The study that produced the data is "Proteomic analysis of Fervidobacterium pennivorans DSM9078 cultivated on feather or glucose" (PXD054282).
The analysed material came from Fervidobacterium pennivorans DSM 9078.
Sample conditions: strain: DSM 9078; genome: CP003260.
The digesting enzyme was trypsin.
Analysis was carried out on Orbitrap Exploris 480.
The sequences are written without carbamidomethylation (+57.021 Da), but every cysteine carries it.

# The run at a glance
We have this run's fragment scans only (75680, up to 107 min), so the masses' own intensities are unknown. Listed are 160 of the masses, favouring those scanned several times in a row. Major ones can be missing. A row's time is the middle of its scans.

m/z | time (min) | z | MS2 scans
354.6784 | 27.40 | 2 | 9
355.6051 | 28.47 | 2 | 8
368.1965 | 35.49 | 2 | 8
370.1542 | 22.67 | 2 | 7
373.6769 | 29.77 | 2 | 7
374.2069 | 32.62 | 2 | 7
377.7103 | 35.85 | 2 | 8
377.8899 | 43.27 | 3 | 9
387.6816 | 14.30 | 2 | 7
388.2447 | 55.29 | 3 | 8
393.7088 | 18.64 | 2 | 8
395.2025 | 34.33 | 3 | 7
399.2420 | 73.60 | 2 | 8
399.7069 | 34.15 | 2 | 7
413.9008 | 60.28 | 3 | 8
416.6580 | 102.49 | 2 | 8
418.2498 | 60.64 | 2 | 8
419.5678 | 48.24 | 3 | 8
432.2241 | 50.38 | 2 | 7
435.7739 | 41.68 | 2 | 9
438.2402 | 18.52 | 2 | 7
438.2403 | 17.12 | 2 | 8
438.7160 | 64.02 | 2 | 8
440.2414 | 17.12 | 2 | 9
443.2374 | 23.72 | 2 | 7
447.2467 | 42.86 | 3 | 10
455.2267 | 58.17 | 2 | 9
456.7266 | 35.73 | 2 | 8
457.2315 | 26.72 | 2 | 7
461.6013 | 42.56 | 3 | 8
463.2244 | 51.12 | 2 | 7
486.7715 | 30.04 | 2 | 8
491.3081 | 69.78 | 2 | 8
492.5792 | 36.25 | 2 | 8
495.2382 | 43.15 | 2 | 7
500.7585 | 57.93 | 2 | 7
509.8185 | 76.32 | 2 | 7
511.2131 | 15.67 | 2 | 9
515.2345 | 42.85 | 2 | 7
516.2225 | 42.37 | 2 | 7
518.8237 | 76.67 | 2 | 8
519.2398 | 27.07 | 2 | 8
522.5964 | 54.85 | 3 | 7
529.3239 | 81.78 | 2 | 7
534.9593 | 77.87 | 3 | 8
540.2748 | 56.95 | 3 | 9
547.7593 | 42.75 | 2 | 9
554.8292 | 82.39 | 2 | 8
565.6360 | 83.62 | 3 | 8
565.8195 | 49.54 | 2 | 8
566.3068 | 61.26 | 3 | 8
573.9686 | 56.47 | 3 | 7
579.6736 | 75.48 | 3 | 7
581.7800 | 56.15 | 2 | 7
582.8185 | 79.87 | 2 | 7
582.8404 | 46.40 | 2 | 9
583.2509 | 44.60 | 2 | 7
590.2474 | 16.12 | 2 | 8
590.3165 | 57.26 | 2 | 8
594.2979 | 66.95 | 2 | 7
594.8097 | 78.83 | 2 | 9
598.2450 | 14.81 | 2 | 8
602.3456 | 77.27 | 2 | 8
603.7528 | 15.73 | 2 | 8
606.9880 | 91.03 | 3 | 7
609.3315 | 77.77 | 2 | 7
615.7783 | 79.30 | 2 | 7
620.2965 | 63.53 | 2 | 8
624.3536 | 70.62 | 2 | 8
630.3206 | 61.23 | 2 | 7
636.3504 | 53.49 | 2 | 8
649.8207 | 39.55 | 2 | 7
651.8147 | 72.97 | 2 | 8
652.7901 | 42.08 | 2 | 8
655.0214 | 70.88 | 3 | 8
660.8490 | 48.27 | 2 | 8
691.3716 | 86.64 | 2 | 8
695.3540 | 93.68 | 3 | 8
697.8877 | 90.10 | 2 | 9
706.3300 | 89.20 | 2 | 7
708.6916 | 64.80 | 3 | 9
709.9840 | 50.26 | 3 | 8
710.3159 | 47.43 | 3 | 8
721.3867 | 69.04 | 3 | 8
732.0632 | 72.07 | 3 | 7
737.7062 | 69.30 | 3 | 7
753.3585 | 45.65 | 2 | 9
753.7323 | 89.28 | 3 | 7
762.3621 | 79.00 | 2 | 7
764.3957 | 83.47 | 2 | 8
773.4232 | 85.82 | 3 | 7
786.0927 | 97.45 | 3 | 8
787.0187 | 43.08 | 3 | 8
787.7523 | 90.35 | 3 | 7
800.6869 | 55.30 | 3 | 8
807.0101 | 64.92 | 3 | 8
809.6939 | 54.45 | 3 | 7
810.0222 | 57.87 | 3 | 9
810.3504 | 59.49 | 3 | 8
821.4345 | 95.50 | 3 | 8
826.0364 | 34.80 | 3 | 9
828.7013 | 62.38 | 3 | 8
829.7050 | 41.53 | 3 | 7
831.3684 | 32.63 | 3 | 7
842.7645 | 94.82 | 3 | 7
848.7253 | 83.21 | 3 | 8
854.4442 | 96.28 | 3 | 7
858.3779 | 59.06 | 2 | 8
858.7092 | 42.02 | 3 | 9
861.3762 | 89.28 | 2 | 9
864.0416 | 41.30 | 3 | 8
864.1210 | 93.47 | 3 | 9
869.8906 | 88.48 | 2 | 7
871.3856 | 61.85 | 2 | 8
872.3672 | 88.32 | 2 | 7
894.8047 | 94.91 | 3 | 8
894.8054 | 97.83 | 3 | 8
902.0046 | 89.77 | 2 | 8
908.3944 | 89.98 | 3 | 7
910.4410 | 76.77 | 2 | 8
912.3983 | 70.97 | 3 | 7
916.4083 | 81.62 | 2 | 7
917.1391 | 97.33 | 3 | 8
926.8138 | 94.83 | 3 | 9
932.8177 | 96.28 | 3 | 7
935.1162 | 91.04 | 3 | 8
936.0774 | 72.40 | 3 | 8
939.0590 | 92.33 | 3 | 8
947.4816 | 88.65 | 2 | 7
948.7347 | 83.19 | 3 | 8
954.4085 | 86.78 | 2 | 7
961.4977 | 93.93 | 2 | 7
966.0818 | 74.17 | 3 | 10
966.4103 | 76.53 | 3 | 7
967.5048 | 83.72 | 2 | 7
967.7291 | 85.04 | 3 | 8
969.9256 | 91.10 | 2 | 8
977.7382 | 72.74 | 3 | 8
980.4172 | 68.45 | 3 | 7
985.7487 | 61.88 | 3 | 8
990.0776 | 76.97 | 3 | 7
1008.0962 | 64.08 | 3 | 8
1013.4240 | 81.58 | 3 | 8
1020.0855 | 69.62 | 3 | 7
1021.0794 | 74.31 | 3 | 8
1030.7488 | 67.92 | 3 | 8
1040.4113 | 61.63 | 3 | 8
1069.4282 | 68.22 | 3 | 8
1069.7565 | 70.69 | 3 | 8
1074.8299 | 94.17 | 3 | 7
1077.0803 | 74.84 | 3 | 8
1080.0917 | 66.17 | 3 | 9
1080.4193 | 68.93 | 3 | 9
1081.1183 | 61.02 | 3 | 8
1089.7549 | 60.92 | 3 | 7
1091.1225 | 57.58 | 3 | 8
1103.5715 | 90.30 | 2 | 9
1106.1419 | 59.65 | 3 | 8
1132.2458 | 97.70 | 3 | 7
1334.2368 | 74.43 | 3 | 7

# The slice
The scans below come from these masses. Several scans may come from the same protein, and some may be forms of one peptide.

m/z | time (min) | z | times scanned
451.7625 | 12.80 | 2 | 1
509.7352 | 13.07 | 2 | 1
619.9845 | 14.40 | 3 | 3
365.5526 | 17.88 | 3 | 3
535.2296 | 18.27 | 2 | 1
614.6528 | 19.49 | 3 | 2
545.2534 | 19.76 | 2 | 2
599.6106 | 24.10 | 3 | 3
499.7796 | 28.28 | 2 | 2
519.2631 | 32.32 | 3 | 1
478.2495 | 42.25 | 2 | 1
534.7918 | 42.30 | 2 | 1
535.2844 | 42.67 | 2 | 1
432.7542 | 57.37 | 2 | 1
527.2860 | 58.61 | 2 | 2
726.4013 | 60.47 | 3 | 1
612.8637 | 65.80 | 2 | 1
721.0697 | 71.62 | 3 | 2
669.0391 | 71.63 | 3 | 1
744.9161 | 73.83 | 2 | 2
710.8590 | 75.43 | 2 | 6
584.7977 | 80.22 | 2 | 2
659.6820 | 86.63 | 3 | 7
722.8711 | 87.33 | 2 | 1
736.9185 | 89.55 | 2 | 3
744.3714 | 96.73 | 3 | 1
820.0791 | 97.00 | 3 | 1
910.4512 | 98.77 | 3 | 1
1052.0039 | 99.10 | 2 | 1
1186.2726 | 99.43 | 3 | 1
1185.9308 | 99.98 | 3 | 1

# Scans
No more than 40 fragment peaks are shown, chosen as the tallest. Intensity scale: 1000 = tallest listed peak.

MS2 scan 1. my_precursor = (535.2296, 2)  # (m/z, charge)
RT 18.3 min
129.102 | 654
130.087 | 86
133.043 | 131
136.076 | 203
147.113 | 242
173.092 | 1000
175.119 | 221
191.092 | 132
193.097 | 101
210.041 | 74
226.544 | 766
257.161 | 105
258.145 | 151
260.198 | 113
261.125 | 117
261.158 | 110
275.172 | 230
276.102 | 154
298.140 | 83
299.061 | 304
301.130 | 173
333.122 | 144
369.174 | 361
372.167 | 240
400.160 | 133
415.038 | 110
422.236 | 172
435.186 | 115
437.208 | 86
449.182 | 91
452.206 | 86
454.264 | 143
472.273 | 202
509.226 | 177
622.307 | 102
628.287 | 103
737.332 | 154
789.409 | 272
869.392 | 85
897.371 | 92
Annotation:
y2 +PG 173.092
y3 +C 333.122
b2 +HY 301.130
b3 +A 372.167
b4 +H 509.226
b5 +I 622.307
b6 +D 737.332
b6(2+) 369.174
b7 +C 897.371
b7(2+) 449.182
C(cam) immonium 133.043
Y immonium 136.076
Proposed sequence: HYAHIDCPG
Reliability: almost certain
Protein: Elongation factor Tu (tuf, H9UD99)

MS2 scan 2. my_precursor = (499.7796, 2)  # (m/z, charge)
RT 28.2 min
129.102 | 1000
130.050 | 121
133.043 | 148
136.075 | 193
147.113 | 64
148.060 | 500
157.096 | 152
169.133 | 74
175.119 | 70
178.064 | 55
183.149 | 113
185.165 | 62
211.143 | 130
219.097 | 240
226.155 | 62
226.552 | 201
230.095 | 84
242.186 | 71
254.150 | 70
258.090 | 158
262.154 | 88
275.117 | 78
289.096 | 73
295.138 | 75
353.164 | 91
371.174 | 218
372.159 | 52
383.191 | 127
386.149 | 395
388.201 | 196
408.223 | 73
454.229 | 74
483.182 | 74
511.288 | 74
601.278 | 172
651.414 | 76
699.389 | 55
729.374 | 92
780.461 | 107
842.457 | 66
Annotation:
y1 +E 148.060
y2 +A 219.097
y6 601.278
y7 +K 729.374
y8 +I 842.457
b2 +GV 157.096
b7 651.414
b8 +E 780.461
y1-H2O 130.050
a2 129.102
a3 242.186
internal KP 226.155
internal PGV 254.150
internal PGVE 383.191
internal PGVEA 454.229
Proposed sequence: GVIKPGVEAE
Reliability: almost certain
Protein: Elongation factor Tu (tuf, H9UD99)

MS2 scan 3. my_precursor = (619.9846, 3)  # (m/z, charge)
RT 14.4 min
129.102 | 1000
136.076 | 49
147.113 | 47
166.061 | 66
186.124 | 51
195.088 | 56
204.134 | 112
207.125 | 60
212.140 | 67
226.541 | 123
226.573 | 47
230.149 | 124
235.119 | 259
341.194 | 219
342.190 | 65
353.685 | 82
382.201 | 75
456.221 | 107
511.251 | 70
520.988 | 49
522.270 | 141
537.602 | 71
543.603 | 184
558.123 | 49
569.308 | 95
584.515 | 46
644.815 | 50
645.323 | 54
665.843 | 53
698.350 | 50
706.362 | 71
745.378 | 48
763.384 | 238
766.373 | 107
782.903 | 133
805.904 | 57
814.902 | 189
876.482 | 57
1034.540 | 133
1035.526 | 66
Annotation:
y1 +K 147.113
y2 +G 204.134
y3 +H 341.194
y4 +D 456.221
y5 +I 569.308
y6 +H 706.362
y6(2+) 353.685
y7 +G 763.384
y7(2+) 382.201
y8 +I 876.482
y10 +GT 1034.540
y14(2+) 766.373
y14(3+) 511.251
y15(2+) +P 814.902
y15(3+) 543.603
b2 +TK 230.149
b12(2+) 645.323
y1-H2O 129.102
y2-H2O 186.124
y7-H2O 745.378
y15-CH4SO(2+) 782.903
y15-H2O(2+) 805.904
b2-H2O 212.140
internal GH 195.088
internal PH-CO 207.125
internal PH 235.119
Proposed sequence: TKPHM[Oxidation]NVGTIGHIDHGK
Reliability: almost certain
Protein: Elongation factor Tu (tuf, H9UD99)

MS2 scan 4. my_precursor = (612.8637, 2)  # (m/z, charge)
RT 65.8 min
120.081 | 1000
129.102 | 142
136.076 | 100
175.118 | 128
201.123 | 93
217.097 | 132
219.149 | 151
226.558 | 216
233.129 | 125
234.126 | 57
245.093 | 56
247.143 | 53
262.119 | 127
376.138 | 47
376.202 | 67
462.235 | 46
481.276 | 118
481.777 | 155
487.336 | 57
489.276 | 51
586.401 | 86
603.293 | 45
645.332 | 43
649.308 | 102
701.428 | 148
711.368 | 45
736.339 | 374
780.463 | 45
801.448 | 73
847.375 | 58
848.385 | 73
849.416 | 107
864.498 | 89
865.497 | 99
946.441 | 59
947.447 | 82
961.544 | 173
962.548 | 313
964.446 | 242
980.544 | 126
Annotation:
b8 780.463
b10 +AE 980.544
b10-H2O 962.548
b10-H2O(2+) 481.777
a2 129.102
Proposed sequence: GVIKPGVEAEII
Reliability: about even
Protein: Elongation factor Tu (tuf, H9UD99), if the peptide is right

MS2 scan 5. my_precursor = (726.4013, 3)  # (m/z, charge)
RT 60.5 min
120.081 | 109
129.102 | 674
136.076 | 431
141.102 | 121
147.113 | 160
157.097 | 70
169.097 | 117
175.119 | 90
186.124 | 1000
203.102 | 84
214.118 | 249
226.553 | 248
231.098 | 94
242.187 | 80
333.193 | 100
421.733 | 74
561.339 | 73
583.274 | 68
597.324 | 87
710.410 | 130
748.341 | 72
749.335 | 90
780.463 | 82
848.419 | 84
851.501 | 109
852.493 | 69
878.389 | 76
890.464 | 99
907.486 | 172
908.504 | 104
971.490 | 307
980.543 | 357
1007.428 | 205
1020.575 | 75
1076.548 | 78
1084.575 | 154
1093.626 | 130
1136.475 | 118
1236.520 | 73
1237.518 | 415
Annotation:
y1 +K 147.113
y8 971.490
y9 +I 1084.575
y16(2+) 890.464
b2 +GV 157.097
b8 780.463
b9 +A 851.501
b10 +E 980.543
b11 +I 1093.626
y8-CH4SO 907.486
y9-CH4SO 1020.575
a2 129.102
a3 242.187
internal PGVEAE 583.274
Y immonium 136.076
Proposed sequence: GVIKPGVEAEIIGM[Oxidation]SYEIKK
Reliability: highly likely
Protein: Elongation factor Tu (tuf, H9UD99)

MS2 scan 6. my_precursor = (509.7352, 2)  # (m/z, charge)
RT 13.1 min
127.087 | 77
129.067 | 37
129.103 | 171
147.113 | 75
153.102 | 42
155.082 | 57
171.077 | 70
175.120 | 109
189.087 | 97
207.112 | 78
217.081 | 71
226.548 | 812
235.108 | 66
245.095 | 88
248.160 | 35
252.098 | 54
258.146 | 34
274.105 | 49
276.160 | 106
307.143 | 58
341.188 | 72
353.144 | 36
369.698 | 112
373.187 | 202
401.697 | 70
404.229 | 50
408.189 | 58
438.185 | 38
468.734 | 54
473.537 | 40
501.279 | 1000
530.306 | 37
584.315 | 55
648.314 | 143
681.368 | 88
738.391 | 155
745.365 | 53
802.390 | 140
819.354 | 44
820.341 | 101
Annotation:
y1 +R 175.120
y3 +QT 404.229
y4 +P 501.279
y5 +M[Oxidation] 648.314
y6 +P 745.365
y6(2+) 373.187
y7 +G 802.390
y7(2+) 401.697
b2 +TD 217.081
b3 +G 274.105
y5-CH4SO 584.315
y6-CH4SO 681.368
y6-CH4SO(2+) 341.188
y7-CH4SO 738.391
y7-CH4SO(2+) 369.698
b4-H2O 353.144
a2 189.087
internal GP-CO 127.087
internal GP 155.082
internal PM[Oxidation] 245.095
Proposed sequence: TDGPM[Oxidation]PQTR
Reliability: almost certain
Protein: Elongation factor Tu (tuf, H9UD99)

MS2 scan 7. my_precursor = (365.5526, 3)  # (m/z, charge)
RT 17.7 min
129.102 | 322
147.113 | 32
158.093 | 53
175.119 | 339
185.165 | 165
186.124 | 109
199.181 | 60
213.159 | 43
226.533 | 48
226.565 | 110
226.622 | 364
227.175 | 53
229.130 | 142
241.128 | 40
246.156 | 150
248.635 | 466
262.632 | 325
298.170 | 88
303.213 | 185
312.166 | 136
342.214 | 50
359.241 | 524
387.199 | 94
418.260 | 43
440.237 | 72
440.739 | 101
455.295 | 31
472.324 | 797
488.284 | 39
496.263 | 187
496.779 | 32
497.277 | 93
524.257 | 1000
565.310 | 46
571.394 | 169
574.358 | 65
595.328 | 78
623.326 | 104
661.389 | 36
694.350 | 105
Annotation:
y1 +R 175.119
y2 +A 246.156
y3 +L 359.241
y4 +L 472.324
y5 +V 571.394
b3 +TRE 387.199
b4 +H 524.257
b4(2+) 262.632
b5 +V 623.326
b5(2+) 312.166
y1-NH3 158.093
y2-NH3 229.130
y3-NH3 342.214
y4-NH3 455.295
b2-NH3 241.128
a4 496.263
a5 595.328
internal VL-CO 185.165
internal LL-CO 199.181
internal VL 213.159
internal LL 227.175
Proposed sequence: TREHVLLAR
Reliability: almost certain
Protein: Elongation factor Tu (tuf, H9UD99)

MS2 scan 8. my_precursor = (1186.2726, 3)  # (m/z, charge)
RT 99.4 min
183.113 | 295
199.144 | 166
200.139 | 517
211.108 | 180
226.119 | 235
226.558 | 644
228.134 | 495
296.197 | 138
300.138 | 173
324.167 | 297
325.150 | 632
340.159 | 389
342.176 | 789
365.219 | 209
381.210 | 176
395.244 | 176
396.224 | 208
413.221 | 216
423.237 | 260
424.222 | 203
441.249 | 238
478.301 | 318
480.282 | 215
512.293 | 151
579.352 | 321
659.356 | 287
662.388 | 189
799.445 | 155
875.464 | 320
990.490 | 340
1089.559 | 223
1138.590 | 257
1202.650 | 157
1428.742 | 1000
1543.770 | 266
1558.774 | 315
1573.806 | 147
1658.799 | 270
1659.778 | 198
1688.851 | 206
Annotation:
y7 875.464
y8 +D 990.490
y9 +V 1089.559
y10 +L 1202.650
y12 +PE 1428.742
y13 +D 1543.770
y14 +D 1658.799
y27(2+) 1558.774
b2 +QV 228.134
b3 +N 342.176
b4 +V 441.249
b2-NH3 211.108
b3-H2O 324.167
b3-NH3 325.150
b4-H2O 423.237
b4-NH3 424.222
a2 200.139
internal PAM 300.138
internal PAMI 413.221
internal PAMIV 512.293
internal PAMIVF 659.356
Proposed sequence: QVNVPAMIVFINKVDMVDDPELVDLVEMEVR
Reliability: highly likely
Protein: Elongation factor Tu (tuf, H9UD99)

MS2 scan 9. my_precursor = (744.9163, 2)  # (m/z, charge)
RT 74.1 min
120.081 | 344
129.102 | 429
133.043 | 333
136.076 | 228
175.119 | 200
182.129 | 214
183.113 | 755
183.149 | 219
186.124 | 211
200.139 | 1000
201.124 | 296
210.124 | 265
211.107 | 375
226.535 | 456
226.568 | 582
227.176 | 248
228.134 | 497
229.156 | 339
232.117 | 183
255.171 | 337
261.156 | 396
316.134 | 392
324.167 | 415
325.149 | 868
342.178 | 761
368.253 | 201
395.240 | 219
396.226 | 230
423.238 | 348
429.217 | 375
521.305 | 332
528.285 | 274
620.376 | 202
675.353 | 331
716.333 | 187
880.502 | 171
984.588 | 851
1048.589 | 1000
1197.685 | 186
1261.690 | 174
Annotation:
y2 +NK 261.156
y4 +FI 521.305
y5 +V 620.376
y7 +M[Oxidation]I 880.502
y9 +PA 1048.589
y11 +NV 1261.690
b2 +QV 228.134
b3 +N 342.178
y1-H2O 129.102
y9-CH4SO 984.588
b2-H2O 210.124
b2-NH3 211.107
b3-H2O 324.167
b3-NH3 325.149
b4-H2O 423.238
a2 200.139
internal PAM[Oxidation] 316.134
internal PAM[Oxidation]I 429.217
internal PAM[Oxidation]IV 528.285
internal PAM[Oxidation]IVF 675.353
F immonium 120.081
Proposed sequence: QVNVPAM[Oxidation]IVFINK
Reliability: almost certain
Protein: Elongation factor Tu (tuf, H9UD99)

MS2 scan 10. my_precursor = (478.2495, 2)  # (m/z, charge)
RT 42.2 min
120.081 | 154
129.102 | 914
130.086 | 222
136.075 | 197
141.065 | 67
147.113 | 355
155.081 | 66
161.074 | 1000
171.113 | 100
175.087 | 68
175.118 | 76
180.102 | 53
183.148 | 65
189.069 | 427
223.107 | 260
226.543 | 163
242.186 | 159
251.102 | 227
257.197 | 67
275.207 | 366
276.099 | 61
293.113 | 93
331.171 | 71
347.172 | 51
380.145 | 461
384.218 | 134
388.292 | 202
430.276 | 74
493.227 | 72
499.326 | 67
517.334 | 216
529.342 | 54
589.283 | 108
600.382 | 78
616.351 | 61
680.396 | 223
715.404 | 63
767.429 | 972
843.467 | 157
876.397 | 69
Annotation:
y1 +K 147.113
y2 +K 275.207
y3 +I 388.292
y4 +E 517.334
y5 +Y 680.396
y6 +S 767.429
y6(2+) 384.218
b2 +GM 189.069
b3 +S 276.099
y1-H2O 129.102
y1-NH3 130.086
y2-H2O 257.197
y4-H2O 499.326
a2 161.074
internal SY-CO 223.107
internal IK 242.186
internal SY 251.102
internal YE 293.113
internal SYE 380.145
internal SYEI 493.227
Y immonium 136.075
Proposed sequence: GMSYEIKK
Reliability: almost certain
Protein: Elongation factor Tu (tuf, H9UD99)

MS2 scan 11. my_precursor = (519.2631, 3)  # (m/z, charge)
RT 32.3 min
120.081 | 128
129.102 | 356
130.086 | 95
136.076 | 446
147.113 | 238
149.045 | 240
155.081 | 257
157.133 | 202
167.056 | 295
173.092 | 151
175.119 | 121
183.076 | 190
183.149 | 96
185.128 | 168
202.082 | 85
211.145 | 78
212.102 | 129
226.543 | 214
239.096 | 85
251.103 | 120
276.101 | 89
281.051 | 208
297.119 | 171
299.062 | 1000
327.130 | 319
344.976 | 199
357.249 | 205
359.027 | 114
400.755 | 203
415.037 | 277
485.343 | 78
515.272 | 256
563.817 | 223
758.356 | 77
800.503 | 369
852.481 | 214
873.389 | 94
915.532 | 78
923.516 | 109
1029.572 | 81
Annotation:
y1 +K 147.113
y3 +PI 357.249
y4 +K 485.343
y7 +PAF 800.503
y7(2+) 400.755
y8 +D 915.532
y9 +N 1029.572
y10(2+) +P 563.817
y1-H2O 129.102
y1-NH3 130.086
b2-H2O 183.076
b3-H2O 297.119
a2 173.092
internal NDP 327.130
F immonium 120.081
Proposed sequence: EANDPNDPAFKPIK
Reliability: almost certain
Protein: Elongation factor Tu (tuf, H9UD99)

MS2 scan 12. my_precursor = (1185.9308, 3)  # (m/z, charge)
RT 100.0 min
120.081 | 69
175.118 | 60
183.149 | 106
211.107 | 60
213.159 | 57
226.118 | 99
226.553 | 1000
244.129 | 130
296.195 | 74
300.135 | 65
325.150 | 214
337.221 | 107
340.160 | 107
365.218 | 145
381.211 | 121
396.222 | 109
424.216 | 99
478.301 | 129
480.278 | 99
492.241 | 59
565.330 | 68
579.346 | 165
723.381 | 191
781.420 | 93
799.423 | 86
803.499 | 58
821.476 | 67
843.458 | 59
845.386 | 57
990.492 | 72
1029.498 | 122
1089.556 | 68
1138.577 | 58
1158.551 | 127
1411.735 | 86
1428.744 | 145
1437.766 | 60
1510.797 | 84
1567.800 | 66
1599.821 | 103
Annotation:
y1 +R 175.118
y8 990.492
y9 +V 1089.556
y12 +PEL 1428.744
b2 +[Gln->pyro-Glu]-QV 211.107
b3 +N 325.150
b4 +V 424.216
a4 396.222
F immonium 120.081
Proposed sequence: [Gln->pyro-Glu]-QVNVPAM[Oxidation]IVFINKVDMVDDPELVDLVEMEVR
Reliability: less likely
Next best: [Gln->pyro-Glu]-QVNVPAMIVFINKVDM[Oxidation]VDDPELVDLVEMEVR [less likely]
Protein: Elongation factor Tu (tuf, H9UD99), if the peptide is right

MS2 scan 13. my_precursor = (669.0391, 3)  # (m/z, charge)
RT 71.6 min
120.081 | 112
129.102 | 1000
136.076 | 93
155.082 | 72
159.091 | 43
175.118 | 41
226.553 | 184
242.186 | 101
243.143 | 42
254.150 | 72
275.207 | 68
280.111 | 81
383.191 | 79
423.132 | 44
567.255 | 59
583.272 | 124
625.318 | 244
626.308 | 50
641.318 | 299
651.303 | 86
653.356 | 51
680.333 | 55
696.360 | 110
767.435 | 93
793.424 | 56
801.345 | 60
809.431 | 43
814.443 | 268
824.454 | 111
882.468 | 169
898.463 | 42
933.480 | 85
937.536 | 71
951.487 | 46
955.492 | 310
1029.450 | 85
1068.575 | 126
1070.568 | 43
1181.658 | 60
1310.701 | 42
Annotation:
y2 +KK 275.207
y6 767.435
y7 +M 898.463
y8 +G 955.492
y9 +I 1068.575
y10 +I 1181.658
y11 +E 1310.701
y16(2+) 882.468
b2 +IK 242.186
b8 824.454
b9 +I 937.536
y1-H2O 129.102
internal PGV 254.150
internal PGVE 383.191
internal PGVEAE 583.272
Y immonium 136.076
Proposed sequence: IKPGVEAEIIGMSYEIKK
Reliability: highly likely
Protein: Elongation factor Tu (tuf, H9UD99)

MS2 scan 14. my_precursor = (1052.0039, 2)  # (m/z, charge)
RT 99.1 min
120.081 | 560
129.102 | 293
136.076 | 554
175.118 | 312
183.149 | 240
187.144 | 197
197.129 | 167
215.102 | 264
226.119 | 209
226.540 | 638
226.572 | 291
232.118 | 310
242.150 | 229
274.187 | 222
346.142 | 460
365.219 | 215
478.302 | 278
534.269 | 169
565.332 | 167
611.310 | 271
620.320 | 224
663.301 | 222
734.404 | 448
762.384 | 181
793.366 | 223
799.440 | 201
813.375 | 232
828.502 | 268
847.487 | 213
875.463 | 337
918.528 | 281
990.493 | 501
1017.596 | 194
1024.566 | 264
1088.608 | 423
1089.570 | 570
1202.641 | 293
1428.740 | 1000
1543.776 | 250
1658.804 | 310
Relative to scan 8, this peptide measures about 1453.80 Da lighter. Shared peaks include scan 8's y7, y8, y9, y10, y12, y13 and y14.
Annotation:
y1 +R 175.118
y2 +V 274.187
y4 +ME 534.269
y6 +VE 762.384
y7 +L 875.463
y8 +D 990.493
y9 +V 1089.570
y10 +L 1202.641
y12 +PE 1428.740
y13 +D 1543.776
y14 +D 1658.804
b2 +VD 215.102
b3 +M 346.142
Proposed sequence: VDMVDDPELVDLVEMEVR
Reliability: almost certain
Protein: Elongation factor Tu (tuf, H9UD99)

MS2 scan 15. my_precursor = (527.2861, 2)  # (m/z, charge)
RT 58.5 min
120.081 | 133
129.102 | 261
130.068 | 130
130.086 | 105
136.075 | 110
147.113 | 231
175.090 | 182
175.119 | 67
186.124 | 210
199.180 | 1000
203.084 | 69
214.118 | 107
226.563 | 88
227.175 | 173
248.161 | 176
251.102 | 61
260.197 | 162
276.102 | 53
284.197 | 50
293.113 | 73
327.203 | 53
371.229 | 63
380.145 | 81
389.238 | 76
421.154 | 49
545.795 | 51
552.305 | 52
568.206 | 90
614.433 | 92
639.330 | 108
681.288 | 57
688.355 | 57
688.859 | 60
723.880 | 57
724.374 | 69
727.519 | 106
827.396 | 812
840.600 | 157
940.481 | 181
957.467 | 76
Annotation:
y1 +K 147.113
y2 +I 260.197
y3 +E 389.238
y4 +Y 552.305
y5 +S 639.330
y7 +GM 827.396
y8 +I 940.481
b2 +II 227.175
b3 +G 284.197
y1-H2O 129.102
y1-NH3 130.086
y3-H2O 371.229
a2 199.180
internal SY 251.102
internal GMS 276.102
internal YE 293.113
internal SYE 380.145
Y immonium 136.075
Proposed sequence: IIGMSYEIK
Reliability: almost certain
Protein: Elongation factor Tu (tuf, H9UD99)

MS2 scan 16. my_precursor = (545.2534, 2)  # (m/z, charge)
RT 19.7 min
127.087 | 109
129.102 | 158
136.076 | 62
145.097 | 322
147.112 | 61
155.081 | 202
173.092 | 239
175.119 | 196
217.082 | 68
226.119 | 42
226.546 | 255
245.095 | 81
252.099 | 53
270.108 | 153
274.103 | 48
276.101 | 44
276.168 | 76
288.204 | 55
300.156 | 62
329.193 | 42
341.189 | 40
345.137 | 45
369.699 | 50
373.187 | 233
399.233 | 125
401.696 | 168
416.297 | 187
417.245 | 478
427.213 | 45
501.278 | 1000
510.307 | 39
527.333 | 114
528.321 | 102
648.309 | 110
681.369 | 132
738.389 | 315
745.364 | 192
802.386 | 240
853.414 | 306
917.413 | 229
Relative to scan 6, the neutral mass is about 71.04 Da heavier. Recurring here: that scan's y1, y4, y5, y6, y6(2+), y7 and y7(2+). Shifted by that mass: that scan's b3 to 345.137 (b4 here).
Annotation:
y1 +R 175.119
y2 +T 276.168
y4 +PQ 501.278
y5 +M[Oxidation] 648.309
y6 +P 745.364
y6(2+) 373.187
y7 +G 802.386
y7(2+) 401.696
y8 +D 917.413
b2 +AT 173.092
b4 +DG 345.137
y6-CH4SO 681.369
y6-CH4SO(2+) 341.189
y7-CH4SO 738.389
y7-CH4SO(2+) 369.699
y8-CH4SO 853.414
b2-H2O 155.081
b3-H2O 270.108
a2 145.097
internal TD 217.082
internal PQ 226.119
internal PM[Oxidation] 245.095
internal TDG 274.103
Proposed sequence: ATDGPM[Oxidation]PQTR
Reliability: almost certain
Protein: Elongation factor Tu (tuf, H9UD99)

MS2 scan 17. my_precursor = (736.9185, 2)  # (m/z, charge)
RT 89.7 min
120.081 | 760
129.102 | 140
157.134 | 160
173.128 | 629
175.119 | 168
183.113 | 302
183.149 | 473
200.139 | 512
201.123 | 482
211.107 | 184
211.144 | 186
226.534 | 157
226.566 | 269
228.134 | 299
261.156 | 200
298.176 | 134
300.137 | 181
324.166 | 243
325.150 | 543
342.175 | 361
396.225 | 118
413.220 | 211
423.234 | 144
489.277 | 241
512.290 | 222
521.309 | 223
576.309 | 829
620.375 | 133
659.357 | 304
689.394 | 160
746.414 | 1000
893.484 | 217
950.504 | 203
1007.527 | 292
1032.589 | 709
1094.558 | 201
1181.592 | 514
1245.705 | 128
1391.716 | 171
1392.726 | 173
Compared with scan 9, this peptide measures about 16.00 Da lighter. Shared peaks include scan 9's b2, b3, y2, y4 and y5. Shifted by that mass: that scan's y9 to 1032.589, y11 to 1245.705.
Annotation:
y2 +NK 261.156
y4 +FI 521.309
y5 +V 620.375
y9 1032.589
y11 +NV 1245.705
b2 +QV 228.134
b3 +N 342.175
y1-H2O 129.102
b2-NH3 211.107
b3-H2O 324.166
b3-NH3 325.150
b4-H2O 423.234
a2 200.139
internal PAM 300.137
internal PAMI 413.220
internal PAMIV 512.290
internal PAMIVF 659.357
F immonium 120.081
Proposed sequence: QVNVPAMIVFINK
Reliability: almost certain
Protein: Elongation factor Tu (tuf, H9UD99)

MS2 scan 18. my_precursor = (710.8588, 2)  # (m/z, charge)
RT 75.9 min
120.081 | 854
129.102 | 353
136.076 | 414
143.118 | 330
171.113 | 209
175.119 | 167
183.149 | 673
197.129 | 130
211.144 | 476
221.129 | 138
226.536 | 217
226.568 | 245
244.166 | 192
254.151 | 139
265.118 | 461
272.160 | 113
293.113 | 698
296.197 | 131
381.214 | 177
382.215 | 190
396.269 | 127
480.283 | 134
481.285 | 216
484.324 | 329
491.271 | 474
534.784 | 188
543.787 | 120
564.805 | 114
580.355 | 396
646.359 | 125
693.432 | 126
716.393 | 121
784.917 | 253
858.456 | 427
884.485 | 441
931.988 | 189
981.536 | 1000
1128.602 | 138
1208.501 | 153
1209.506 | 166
Annotation:
y1 +R 175.119
y4 +PVI 484.324
y8 884.485
y9 +P 981.536
y9(2+) 491.271
y10 +F 1128.602
y10(2+) 564.805
b2 +YE 293.113
a2 265.118
internal VP 197.129
internal VPV 296.197
F immonium 120.081
Y immonium 136.076
Proposed sequence: YEFPGDEVPVIR
Reliability: highly likely
Protein: Elongation factor Tu (tuf, H9UD99)

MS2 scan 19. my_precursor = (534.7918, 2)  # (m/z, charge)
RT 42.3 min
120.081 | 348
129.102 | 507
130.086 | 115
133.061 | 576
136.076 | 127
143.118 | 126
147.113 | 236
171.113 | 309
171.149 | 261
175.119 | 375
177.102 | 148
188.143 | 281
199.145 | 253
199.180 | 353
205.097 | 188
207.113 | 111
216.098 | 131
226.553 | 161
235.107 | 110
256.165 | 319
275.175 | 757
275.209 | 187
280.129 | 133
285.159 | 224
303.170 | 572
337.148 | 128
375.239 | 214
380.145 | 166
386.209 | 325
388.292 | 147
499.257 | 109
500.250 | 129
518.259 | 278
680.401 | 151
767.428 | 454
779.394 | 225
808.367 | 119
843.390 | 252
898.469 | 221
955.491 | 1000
Against scan 10, this peptide measures about 113.08 Da heavier. Shared peaks include that scan's y1, y2, y3, y5 and y6.
Annotation:
y1 +K 147.113
y2 +K 275.209
y3 +I 388.292
y5 +YE 680.401
y6 +S 767.428
y7 +M 898.469
y8 +G 955.491
b2 +IG 171.113
y1-H2O 129.102
y1-NH3 130.086
a2 143.118
internal SYE 380.145
Y immonium 136.076
Proposed sequence: IGMSYEIKK
Reliability: almost certain
Protein: Elongation factor Tu (tuf, H9UD99)

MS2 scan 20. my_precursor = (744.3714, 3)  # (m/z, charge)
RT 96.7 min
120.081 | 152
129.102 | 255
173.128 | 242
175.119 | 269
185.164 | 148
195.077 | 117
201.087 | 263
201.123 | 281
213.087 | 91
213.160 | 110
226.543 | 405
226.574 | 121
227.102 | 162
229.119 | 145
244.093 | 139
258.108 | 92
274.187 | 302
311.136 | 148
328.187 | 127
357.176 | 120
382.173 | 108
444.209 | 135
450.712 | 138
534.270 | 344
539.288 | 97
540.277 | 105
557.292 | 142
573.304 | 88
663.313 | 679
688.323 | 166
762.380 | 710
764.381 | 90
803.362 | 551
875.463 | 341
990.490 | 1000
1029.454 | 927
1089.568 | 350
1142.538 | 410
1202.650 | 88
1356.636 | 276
Compared with scan 14, the neutral mass is about 128.10 Da heavier. The peaks in common include that scan's y1, y2, y4, y6, y7, y8, y9 and y10.
Annotation:
y1 +R 175.119
y2 +V 274.187
y4 +ME 534.270
y5 +E 663.313
y6 +V 762.380
y7 +L 875.463
y8 +D 990.490
y9 +V 1089.568
y10 +L 1202.650
b5 573.304
b7 +DD 803.362
b8(2+) +P 450.712
b9 +E 1029.454
b10 +L 1142.538
b12 +VD 1356.636
internal LV-CO 185.164
internal DL-CO 201.123
internal DP 213.087
internal LV 213.160
internal PE 227.102
internal DL 229.119
internal LVD 328.187
Proposed sequence: KVDMVDDPELVDLVEMEVR
Reliability: almost certain
Protein: Elongation factor Tu (tuf, H9UD99)

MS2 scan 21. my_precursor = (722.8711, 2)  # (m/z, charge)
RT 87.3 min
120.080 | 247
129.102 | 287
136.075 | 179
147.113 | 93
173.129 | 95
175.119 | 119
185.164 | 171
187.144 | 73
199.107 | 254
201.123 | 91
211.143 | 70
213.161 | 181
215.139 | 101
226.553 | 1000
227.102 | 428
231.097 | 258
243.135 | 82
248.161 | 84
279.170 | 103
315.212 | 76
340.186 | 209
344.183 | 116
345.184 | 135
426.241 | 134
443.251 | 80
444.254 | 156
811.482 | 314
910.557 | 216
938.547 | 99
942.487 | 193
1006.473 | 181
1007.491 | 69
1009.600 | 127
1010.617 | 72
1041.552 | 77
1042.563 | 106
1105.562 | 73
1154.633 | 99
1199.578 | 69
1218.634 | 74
Annotation:
y1 +R 175.119
y8 1006.473
y9 +V 1105.562
y10 +L 1218.634
b2 +PE 227.102
b3 +L 340.186
y8-CH4SO 942.487
y9-CH4SO 1041.552
y10-CH4SO 1154.633
a2 199.107
Proposed sequence: PELVDLVEM[Oxidation]EVR
Reliability: more likely than not
Protein: Elongation factor Tu (tuf, H9UD99), if the peptide is right

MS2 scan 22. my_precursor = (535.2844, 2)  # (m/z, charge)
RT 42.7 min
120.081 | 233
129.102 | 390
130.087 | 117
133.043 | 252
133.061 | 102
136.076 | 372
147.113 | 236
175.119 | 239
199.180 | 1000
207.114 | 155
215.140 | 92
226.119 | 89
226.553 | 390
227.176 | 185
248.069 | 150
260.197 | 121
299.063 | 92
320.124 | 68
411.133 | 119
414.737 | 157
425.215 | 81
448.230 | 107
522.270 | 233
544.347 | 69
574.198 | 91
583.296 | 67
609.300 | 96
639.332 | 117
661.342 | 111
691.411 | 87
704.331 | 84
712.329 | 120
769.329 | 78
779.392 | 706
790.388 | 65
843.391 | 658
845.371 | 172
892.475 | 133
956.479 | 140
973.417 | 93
Compared with scan 15, this peptide measures about 16.00 Da heavier. Recurring here: scan 15's b2, y1, y2 and y5. Shifted by that mass: scan 15's y7 to 843.391, y8 to 956.479.
Annotation:
y1 +K 147.113
y2 +I 260.197
y5 +SYE 639.332
y7 +GM[Oxidation] 843.391
y8 +I 956.479
b2 +II 227.176
y1-H2O 129.102
y1-NH3 130.087
y7-CH4SO 779.392
y8-CH4SO 892.475
a2 199.180
Y immonium 136.076
Proposed sequence: IIGM[Oxidation]SYEIK
Reliability: almost certain
Protein: Elongation factor Tu (tuf, H9UD99)

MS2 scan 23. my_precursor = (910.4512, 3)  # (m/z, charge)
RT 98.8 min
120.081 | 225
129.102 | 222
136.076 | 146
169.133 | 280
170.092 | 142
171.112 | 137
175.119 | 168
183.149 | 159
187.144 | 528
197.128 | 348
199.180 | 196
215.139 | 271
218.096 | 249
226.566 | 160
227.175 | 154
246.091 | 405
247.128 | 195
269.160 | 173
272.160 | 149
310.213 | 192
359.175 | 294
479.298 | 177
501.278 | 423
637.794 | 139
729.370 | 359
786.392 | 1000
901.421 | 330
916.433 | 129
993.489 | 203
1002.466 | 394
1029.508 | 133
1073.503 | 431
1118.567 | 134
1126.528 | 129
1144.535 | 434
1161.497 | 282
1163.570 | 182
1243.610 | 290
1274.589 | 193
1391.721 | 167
Annotation:
y1 +R 175.119
y4 +PQT 501.278
y6 +PM 729.370
y7 +G 786.392
y8 +D 901.421
y9 +T 1002.466
y10 +A 1073.503
y11 +A 1144.535
y12 +V 1243.610
b2 +NM 246.091
b3 +I 359.175
b12 1161.497
b13 +I 1274.589
y11-H2O 1126.528
a2 218.096
internal VA 171.112
internal IT-CO 187.144
internal IT-H2O 197.128
internal IL-CO 199.180
internal IT 215.139
internal IL 227.175
internal ITG 272.160
Proposed sequence: NMITGAAQMDGAILVVAATDGPMPQTR
Reliability: almost certain
Protein: Elongation factor Tu (tuf, H9UD99)

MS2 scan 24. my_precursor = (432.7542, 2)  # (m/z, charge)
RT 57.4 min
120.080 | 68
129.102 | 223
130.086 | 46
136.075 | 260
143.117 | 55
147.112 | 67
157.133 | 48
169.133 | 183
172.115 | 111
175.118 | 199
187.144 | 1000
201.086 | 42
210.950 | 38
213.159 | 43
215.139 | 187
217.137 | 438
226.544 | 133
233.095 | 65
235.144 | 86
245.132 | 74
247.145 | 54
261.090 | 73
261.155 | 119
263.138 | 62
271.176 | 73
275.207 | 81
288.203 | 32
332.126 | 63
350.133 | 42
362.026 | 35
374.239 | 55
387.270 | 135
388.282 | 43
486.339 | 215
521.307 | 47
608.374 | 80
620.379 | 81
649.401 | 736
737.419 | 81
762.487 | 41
Relative to scan 17, this peptide measures about 608.33 Da lighter. The peaks in common include that scan's y2, y4 and y5.
Annotation:
y1 +K 147.112
y2 +N 261.155
y3 +I 374.239
y4 +F 521.307
y5 +V 620.379
b2 +MI 245.132
y1-H2O 129.102
y1-NH3 130.086
a2 217.137
F immonium 120.080
Proposed sequence: MIVFINK
Reliability: highly likely
Protein: Elongation factor Tu (tuf, H9UD99)

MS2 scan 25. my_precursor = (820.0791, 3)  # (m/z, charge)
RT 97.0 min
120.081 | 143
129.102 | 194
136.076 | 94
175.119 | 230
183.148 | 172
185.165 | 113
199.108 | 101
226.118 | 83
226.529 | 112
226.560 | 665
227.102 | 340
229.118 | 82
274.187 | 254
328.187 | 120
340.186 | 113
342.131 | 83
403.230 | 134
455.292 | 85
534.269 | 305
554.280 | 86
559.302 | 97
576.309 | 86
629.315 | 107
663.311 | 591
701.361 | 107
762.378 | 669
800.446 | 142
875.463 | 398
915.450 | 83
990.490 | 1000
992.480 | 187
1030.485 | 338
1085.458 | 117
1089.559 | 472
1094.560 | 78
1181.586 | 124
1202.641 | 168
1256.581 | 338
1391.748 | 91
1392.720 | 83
Relative to scan 20, the neutral mass is about 227.12 Da heavier. Recurring here: scan 20's y2, y4, y5, y6, y7, y8, y9 and y10. Shifted by that mass: that scan's b7 to 1030.485 (b9 here), b9 to 1256.581 (b11 here).
Annotation:
y1 +R 175.119
y2 +V 274.187
y3 +E 403.230
y4 +M 534.269
y5 +E 663.311
y6 +V 762.378
y7 +L 875.463
y8 +D 990.490
y9 +V 1089.559
y10 +L 1202.641
b4 455.292
b6 +DM 701.361
b8 +VD 915.450
b9 +D 1030.485
b11 +PE 1256.581
internal PE-CO 199.108
internal PE 227.102
internal DL 229.118
internal LVD 328.187
internal PEL 340.186
internal DPE 342.131
internal PELVD 554.280
Proposed sequence: INKVDMVDDPELVDLVEMEVR
Reliability: almost certain
Protein: Elongation factor Tu (tuf, H9UD99)

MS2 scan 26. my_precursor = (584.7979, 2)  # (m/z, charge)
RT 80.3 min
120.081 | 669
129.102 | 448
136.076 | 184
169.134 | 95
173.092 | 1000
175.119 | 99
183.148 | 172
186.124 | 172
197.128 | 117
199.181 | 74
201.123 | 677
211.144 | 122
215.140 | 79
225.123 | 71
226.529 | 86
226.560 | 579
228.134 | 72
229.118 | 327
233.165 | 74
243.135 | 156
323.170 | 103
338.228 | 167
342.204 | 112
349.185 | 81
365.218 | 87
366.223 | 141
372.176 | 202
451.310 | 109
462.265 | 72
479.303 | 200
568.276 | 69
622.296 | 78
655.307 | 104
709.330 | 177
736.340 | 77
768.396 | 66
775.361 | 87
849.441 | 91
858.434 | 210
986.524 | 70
Annotation:
y2 +PG 173.092
b2 +DL 229.118
b3 +L 342.204
b7 849.441
a2 201.123
internal KYEF 568.276
F immonium 120.081
Y immonium 136.076
Proposed sequence: DLLSKYEFPG
Reliability: less likely
Protein: Elongation factor Tu (tuf, H9UD99), if the peptide is right

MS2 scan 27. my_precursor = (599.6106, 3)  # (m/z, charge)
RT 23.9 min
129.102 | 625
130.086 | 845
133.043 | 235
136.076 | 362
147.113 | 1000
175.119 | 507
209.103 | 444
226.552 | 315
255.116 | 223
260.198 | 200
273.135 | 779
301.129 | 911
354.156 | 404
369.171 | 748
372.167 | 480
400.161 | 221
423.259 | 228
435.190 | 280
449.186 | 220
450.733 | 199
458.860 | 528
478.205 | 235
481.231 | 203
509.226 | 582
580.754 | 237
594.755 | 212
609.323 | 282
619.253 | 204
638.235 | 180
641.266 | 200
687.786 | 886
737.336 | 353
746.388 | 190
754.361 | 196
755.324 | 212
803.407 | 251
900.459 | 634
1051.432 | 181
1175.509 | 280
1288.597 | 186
Relative to scan 1, the neutral mass is about 727.37 Da heavier. Recurring here: that scan's b2, b3, b4, b6, b6(2+) and b7(2+). Shifted by that mass: scan 1's y2 to 900.459 (y8 here).
Annotation:
y1 +K 147.113
y2 +I 260.198
y3 +Y 423.259
y5 +AD 609.323
y6 +H 746.388
y7 +G 803.407
y8 +P 900.459
y8(2+) 450.733
y10 +DC 1175.509
y11 +I 1288.597
b2 +HY 301.129
b3 +A 372.167
b4 +H 509.226
b4(2+) 255.116
b6 +ID 737.336
b6(2+) 369.171
b7(2+) +C 449.186
b9 +PG 1051.432
b10(2+) +H 594.755
b12(2+) +AD 687.786
y1-H2O 129.102
y1-NH3 130.086
b3-H2O 354.156
a2 273.135
a4 481.231
internal AH 209.103
internal PGHAD 478.205
internal PGHADY 641.266
C(cam) immonium 133.043
Y immonium 136.076
Proposed sequence: HYAHIDCPGHADYIK
Reliability: almost certain
Protein: Elongation factor Tu (tuf, H9UD99)

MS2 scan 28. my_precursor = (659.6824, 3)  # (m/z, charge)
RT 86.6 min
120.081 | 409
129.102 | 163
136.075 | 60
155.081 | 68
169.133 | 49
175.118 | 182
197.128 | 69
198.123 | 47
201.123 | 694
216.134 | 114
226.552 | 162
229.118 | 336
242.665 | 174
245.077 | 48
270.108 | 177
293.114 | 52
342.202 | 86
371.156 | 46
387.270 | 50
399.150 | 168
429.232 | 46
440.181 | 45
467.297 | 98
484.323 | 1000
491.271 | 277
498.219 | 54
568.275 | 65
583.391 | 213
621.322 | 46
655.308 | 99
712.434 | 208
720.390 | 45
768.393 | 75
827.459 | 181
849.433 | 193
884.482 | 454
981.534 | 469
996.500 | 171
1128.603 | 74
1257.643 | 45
Against scan 18, the neutral mass is about 556.32 Da heavier. The peaks in common include scan 18's y1, y4, y8, y9, y9(2+) and y10. Shifted by that mass: scan 18's b2 to 849.433 (b7 here).
Annotation:
y1 +R 175.118
y3 +VI 387.270
y4 +P 484.323
y4(2+) 242.665
y5 +V 583.391
y6 +E 712.434
y7 +D 827.459
y8 +G 884.482
y9 +P 981.534
y9(2+) 491.271
y10 +F 1128.603
y11 +E 1257.643
b2 +DL 229.118
b3 +L 342.202
b4 +S 429.232
b6 +KY 720.390
b7 +E 849.433
b8 +F 996.500
y4-NH3 467.297
a2 201.123
internal PG 155.081
internal VP-CO 169.133
internal VP 197.128
internal SK-H2O 198.123
internal SK 216.134
internal DE 245.077
internal PGD 270.108
internal YE 293.114
internal PGDE 399.150
internal YEF 440.181
internal PGDEV 498.219
internal KYEF 568.275
F immonium 120.081
Y immonium 136.075
Proposed sequence: DLLSKYEFPGDEVPVIR
Reliability: almost certain
Protein: Elongation factor Tu (tuf, H9UD99)

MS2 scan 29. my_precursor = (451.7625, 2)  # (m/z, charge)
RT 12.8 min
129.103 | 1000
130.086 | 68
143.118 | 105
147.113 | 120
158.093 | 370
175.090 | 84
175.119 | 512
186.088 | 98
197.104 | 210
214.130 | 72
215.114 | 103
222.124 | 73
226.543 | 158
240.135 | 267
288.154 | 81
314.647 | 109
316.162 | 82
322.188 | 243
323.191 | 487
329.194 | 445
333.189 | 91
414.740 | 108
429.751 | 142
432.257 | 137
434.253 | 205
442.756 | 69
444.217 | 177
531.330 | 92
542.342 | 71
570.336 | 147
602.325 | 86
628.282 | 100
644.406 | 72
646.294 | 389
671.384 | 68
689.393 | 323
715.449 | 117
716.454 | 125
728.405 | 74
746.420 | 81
Annotation:
y1 +R 175.119
y3 +TG 333.189
y4 +V 432.257
y5 +V 531.330
y7 +GT 689.393
b2 +GR 214.130
b6 570.336
b7 +T 671.384
b8 +G 728.405
y1-NH3 158.093
y2-NH3 215.114
y3-NH3 316.162
y8-NH3(2+) 414.740
b2-NH3 197.104
a6 542.342
precursor-H2O(2+) 442.756
Proposed sequence: GRGTVVTGR
Reliability: almost certain
Protein: Elongation factor Tu (tuf, H9UD99)

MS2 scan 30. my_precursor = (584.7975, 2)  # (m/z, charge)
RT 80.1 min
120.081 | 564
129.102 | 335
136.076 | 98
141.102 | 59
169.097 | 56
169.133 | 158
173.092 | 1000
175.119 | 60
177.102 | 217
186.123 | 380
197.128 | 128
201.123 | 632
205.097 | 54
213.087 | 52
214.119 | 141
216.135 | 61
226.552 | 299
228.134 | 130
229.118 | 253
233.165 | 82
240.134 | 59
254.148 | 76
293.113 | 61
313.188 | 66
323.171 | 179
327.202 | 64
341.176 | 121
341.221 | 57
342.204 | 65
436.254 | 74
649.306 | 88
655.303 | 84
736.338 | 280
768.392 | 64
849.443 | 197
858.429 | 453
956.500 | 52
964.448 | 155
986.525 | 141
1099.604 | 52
Annotation:
y2 +PG 173.092
b2 +DL 229.118
b3 +L 342.204
b7 849.443
a2 201.123
F immonium 120.081
Y immonium 136.076
Proposed sequence: DLLSKYEFPG
Reliability: about even
Protein: Elongation factor Tu (tuf, H9UD99), if the peptide is right

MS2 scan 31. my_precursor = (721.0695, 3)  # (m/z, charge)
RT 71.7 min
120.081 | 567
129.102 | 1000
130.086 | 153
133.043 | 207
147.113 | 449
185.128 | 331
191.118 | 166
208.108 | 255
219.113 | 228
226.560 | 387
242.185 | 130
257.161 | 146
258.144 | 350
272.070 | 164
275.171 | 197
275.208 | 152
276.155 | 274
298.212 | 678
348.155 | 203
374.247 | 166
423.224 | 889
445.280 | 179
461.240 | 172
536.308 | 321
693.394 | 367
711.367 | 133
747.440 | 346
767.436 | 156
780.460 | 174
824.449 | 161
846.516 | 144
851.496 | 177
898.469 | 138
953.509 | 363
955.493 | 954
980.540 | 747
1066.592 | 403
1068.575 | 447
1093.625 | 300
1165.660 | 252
Against scan 5, this peptide measures about 16.00 Da lighter. Recurring here: that scan's b8, b9, b10, b11 and y1. Moved by the same mass: scan 5's y8 to 955.493, y9 to 1068.575.
Annotation:
y1 +K 147.113
y2 +K 275.208
y6 767.436
y7 +M 898.469
y8 +G 955.493
y9 +I 1068.575
b8 780.460
b9 +A 851.496
b10 +E 980.540
b11 +I 1093.625
y1-NH3 130.086
a2 129.102
a3 242.185
Proposed sequence: GVIKPGVEAEIIGMSYEIKK
Reliability: highly likely
Protein: Elongation factor Tu (tuf, H9UD99)

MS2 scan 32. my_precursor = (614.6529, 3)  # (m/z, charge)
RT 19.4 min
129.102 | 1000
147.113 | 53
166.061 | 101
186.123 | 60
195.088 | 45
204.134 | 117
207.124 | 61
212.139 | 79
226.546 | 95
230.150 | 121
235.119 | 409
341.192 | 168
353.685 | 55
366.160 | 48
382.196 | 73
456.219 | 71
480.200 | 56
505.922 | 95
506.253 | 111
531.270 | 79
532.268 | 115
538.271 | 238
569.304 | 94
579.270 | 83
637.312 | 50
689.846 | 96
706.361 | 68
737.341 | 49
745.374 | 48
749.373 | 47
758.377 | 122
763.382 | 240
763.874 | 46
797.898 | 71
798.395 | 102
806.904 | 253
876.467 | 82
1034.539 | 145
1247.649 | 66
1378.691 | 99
Relative to scan 3, this peptide measures about 16.00 Da lighter. Shared peaks include that scan's y4, y5, y6, y6(2+), y7, y7(2+), y8 and y10. Shifted by that mass, divided by the ion's charge: scan 3's y14(2+) to 758.377, y14(3+) to 505.922, y15(2+) to 806.904, y15(3+) to 538.271.
Annotation:
y1 +K 147.113
y2 +G 204.134
y3 +H 341.192
y4 +D 456.219
y5 +I 569.304
y6 +H 706.361
y6(2+) 353.685
y7 +G 763.382
y7(2+) 382.196
y8 +I 876.467
y10 +GT 1034.539
y12 +NV 1247.649
y13 +M 1378.691
y13(2+) 689.846
y14(2+) +H 758.377
y14(3+) 505.922
y15(2+) +P 806.904
y15(3+) 538.271
b2 +TK 230.150
y1-H2O 129.102
y2-H2O 186.123
y7-H2O 745.374
y14-H2O(2+) 749.373
y15-H2O(2+) 797.898
y15-NH3(2+) 798.395
b2-H2O 212.139
internal GH 195.088
internal PH-CO 207.124
internal PH 235.119
internal PHM 366.160
internal PHMN 480.200
internal PHMNV 579.270
y14(3+) isotope 506.253
Proposed sequence: TKPHMNVGTIGHIDHGK
Reliability: almost certain
Protein: Elongation factor Tu (tuf, H9UD99)

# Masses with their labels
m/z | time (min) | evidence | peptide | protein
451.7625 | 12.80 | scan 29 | GRGTVVTGR | tuf
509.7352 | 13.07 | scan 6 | TDGPM[Oxidation]PQTR | tuf
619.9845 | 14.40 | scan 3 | TKPHM[Oxidation]NVGTIGHIDHGK | tuf
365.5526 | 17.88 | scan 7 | TREHVLLAR | tuf
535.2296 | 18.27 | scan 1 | HYAHIDCPG | tuf
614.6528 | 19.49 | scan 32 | TKPHMNVGTIGHIDHGK | tuf
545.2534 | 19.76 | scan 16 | ATDGPM[Oxidation]PQTR | tuf
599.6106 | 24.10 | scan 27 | HYAHIDCPGHADYIK | tuf
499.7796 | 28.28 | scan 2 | GVIKPGVEAE | tuf
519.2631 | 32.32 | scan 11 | EANDPNDPAFKPIK | tuf
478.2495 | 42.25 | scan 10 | GMSYEIKK | tuf
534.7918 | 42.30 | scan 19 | IGMSYEIKK | tuf
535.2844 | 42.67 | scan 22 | IIGM[Oxidation]SYEIK | tuf
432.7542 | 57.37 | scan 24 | MIVFINK | tuf
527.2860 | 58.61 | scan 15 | IIGMSYEIK | tuf
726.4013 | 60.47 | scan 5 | GVIKPGVEAEIIGM[Oxidation]SYEIKK | tuf
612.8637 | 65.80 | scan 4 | GVIKPGVEAEII (only a guess) | tuf, if the peptide is right
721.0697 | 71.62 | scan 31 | GVIKPGVEAEIIGMSYEIKK | tuf
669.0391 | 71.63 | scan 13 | IKPGVEAEIIGMSYEIKK | tuf
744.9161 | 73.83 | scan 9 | QVNVPAM[Oxidation]IVFINK | tuf
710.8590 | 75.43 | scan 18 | YEFPGDEVPVIR | tuf
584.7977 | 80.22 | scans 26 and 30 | DLLSKYEFPG (only a guess) | tuf, if the peptide is right
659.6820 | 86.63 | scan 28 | DLLSKYEFPGDEVPVIR | tuf
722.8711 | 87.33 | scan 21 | PELVDLVEM[Oxidation]EVR (uncertain) | tuf, if the peptide is right
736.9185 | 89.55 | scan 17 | QVNVPAMIVFINK | tuf
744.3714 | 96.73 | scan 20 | KVDMVDDPELVDLVEMEVR | tuf
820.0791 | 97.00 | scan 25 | INKVDMVDDPELVDLVEMEVR | tuf
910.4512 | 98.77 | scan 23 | NMITGAAQMDGAILVVAATDGPMPQTR | tuf
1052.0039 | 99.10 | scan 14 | VDMVDDPELVDLVEMEVR | tuf
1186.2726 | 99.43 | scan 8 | QVNVPAMIVFINKVDMVDDPELVDLVEMEVR | tuf
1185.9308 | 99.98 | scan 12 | [Gln->pyro-Glu]-QVNVPAM[Oxidation]IVFINKVDMVDDPELVDLVEMEVR (only a guess) | tuf, if the peptide is right

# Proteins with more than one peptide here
- Scans 1, 2, 3, 5, 6, 7, 8, 9, 10, 11, 13, 14, 15, 16, 17, 18, 19, 20, 22, 23, 24, 25, 27, 28, 29, 31 and 32: 23 peptides of Elongation factor Tu (tuf, H9UD99). These scans cover residues 9-25, 76-172, 180-193, 226-234 and 238-257 of its 399 residues. Scans 4, 12, 21, 26 and 30 may belong here too.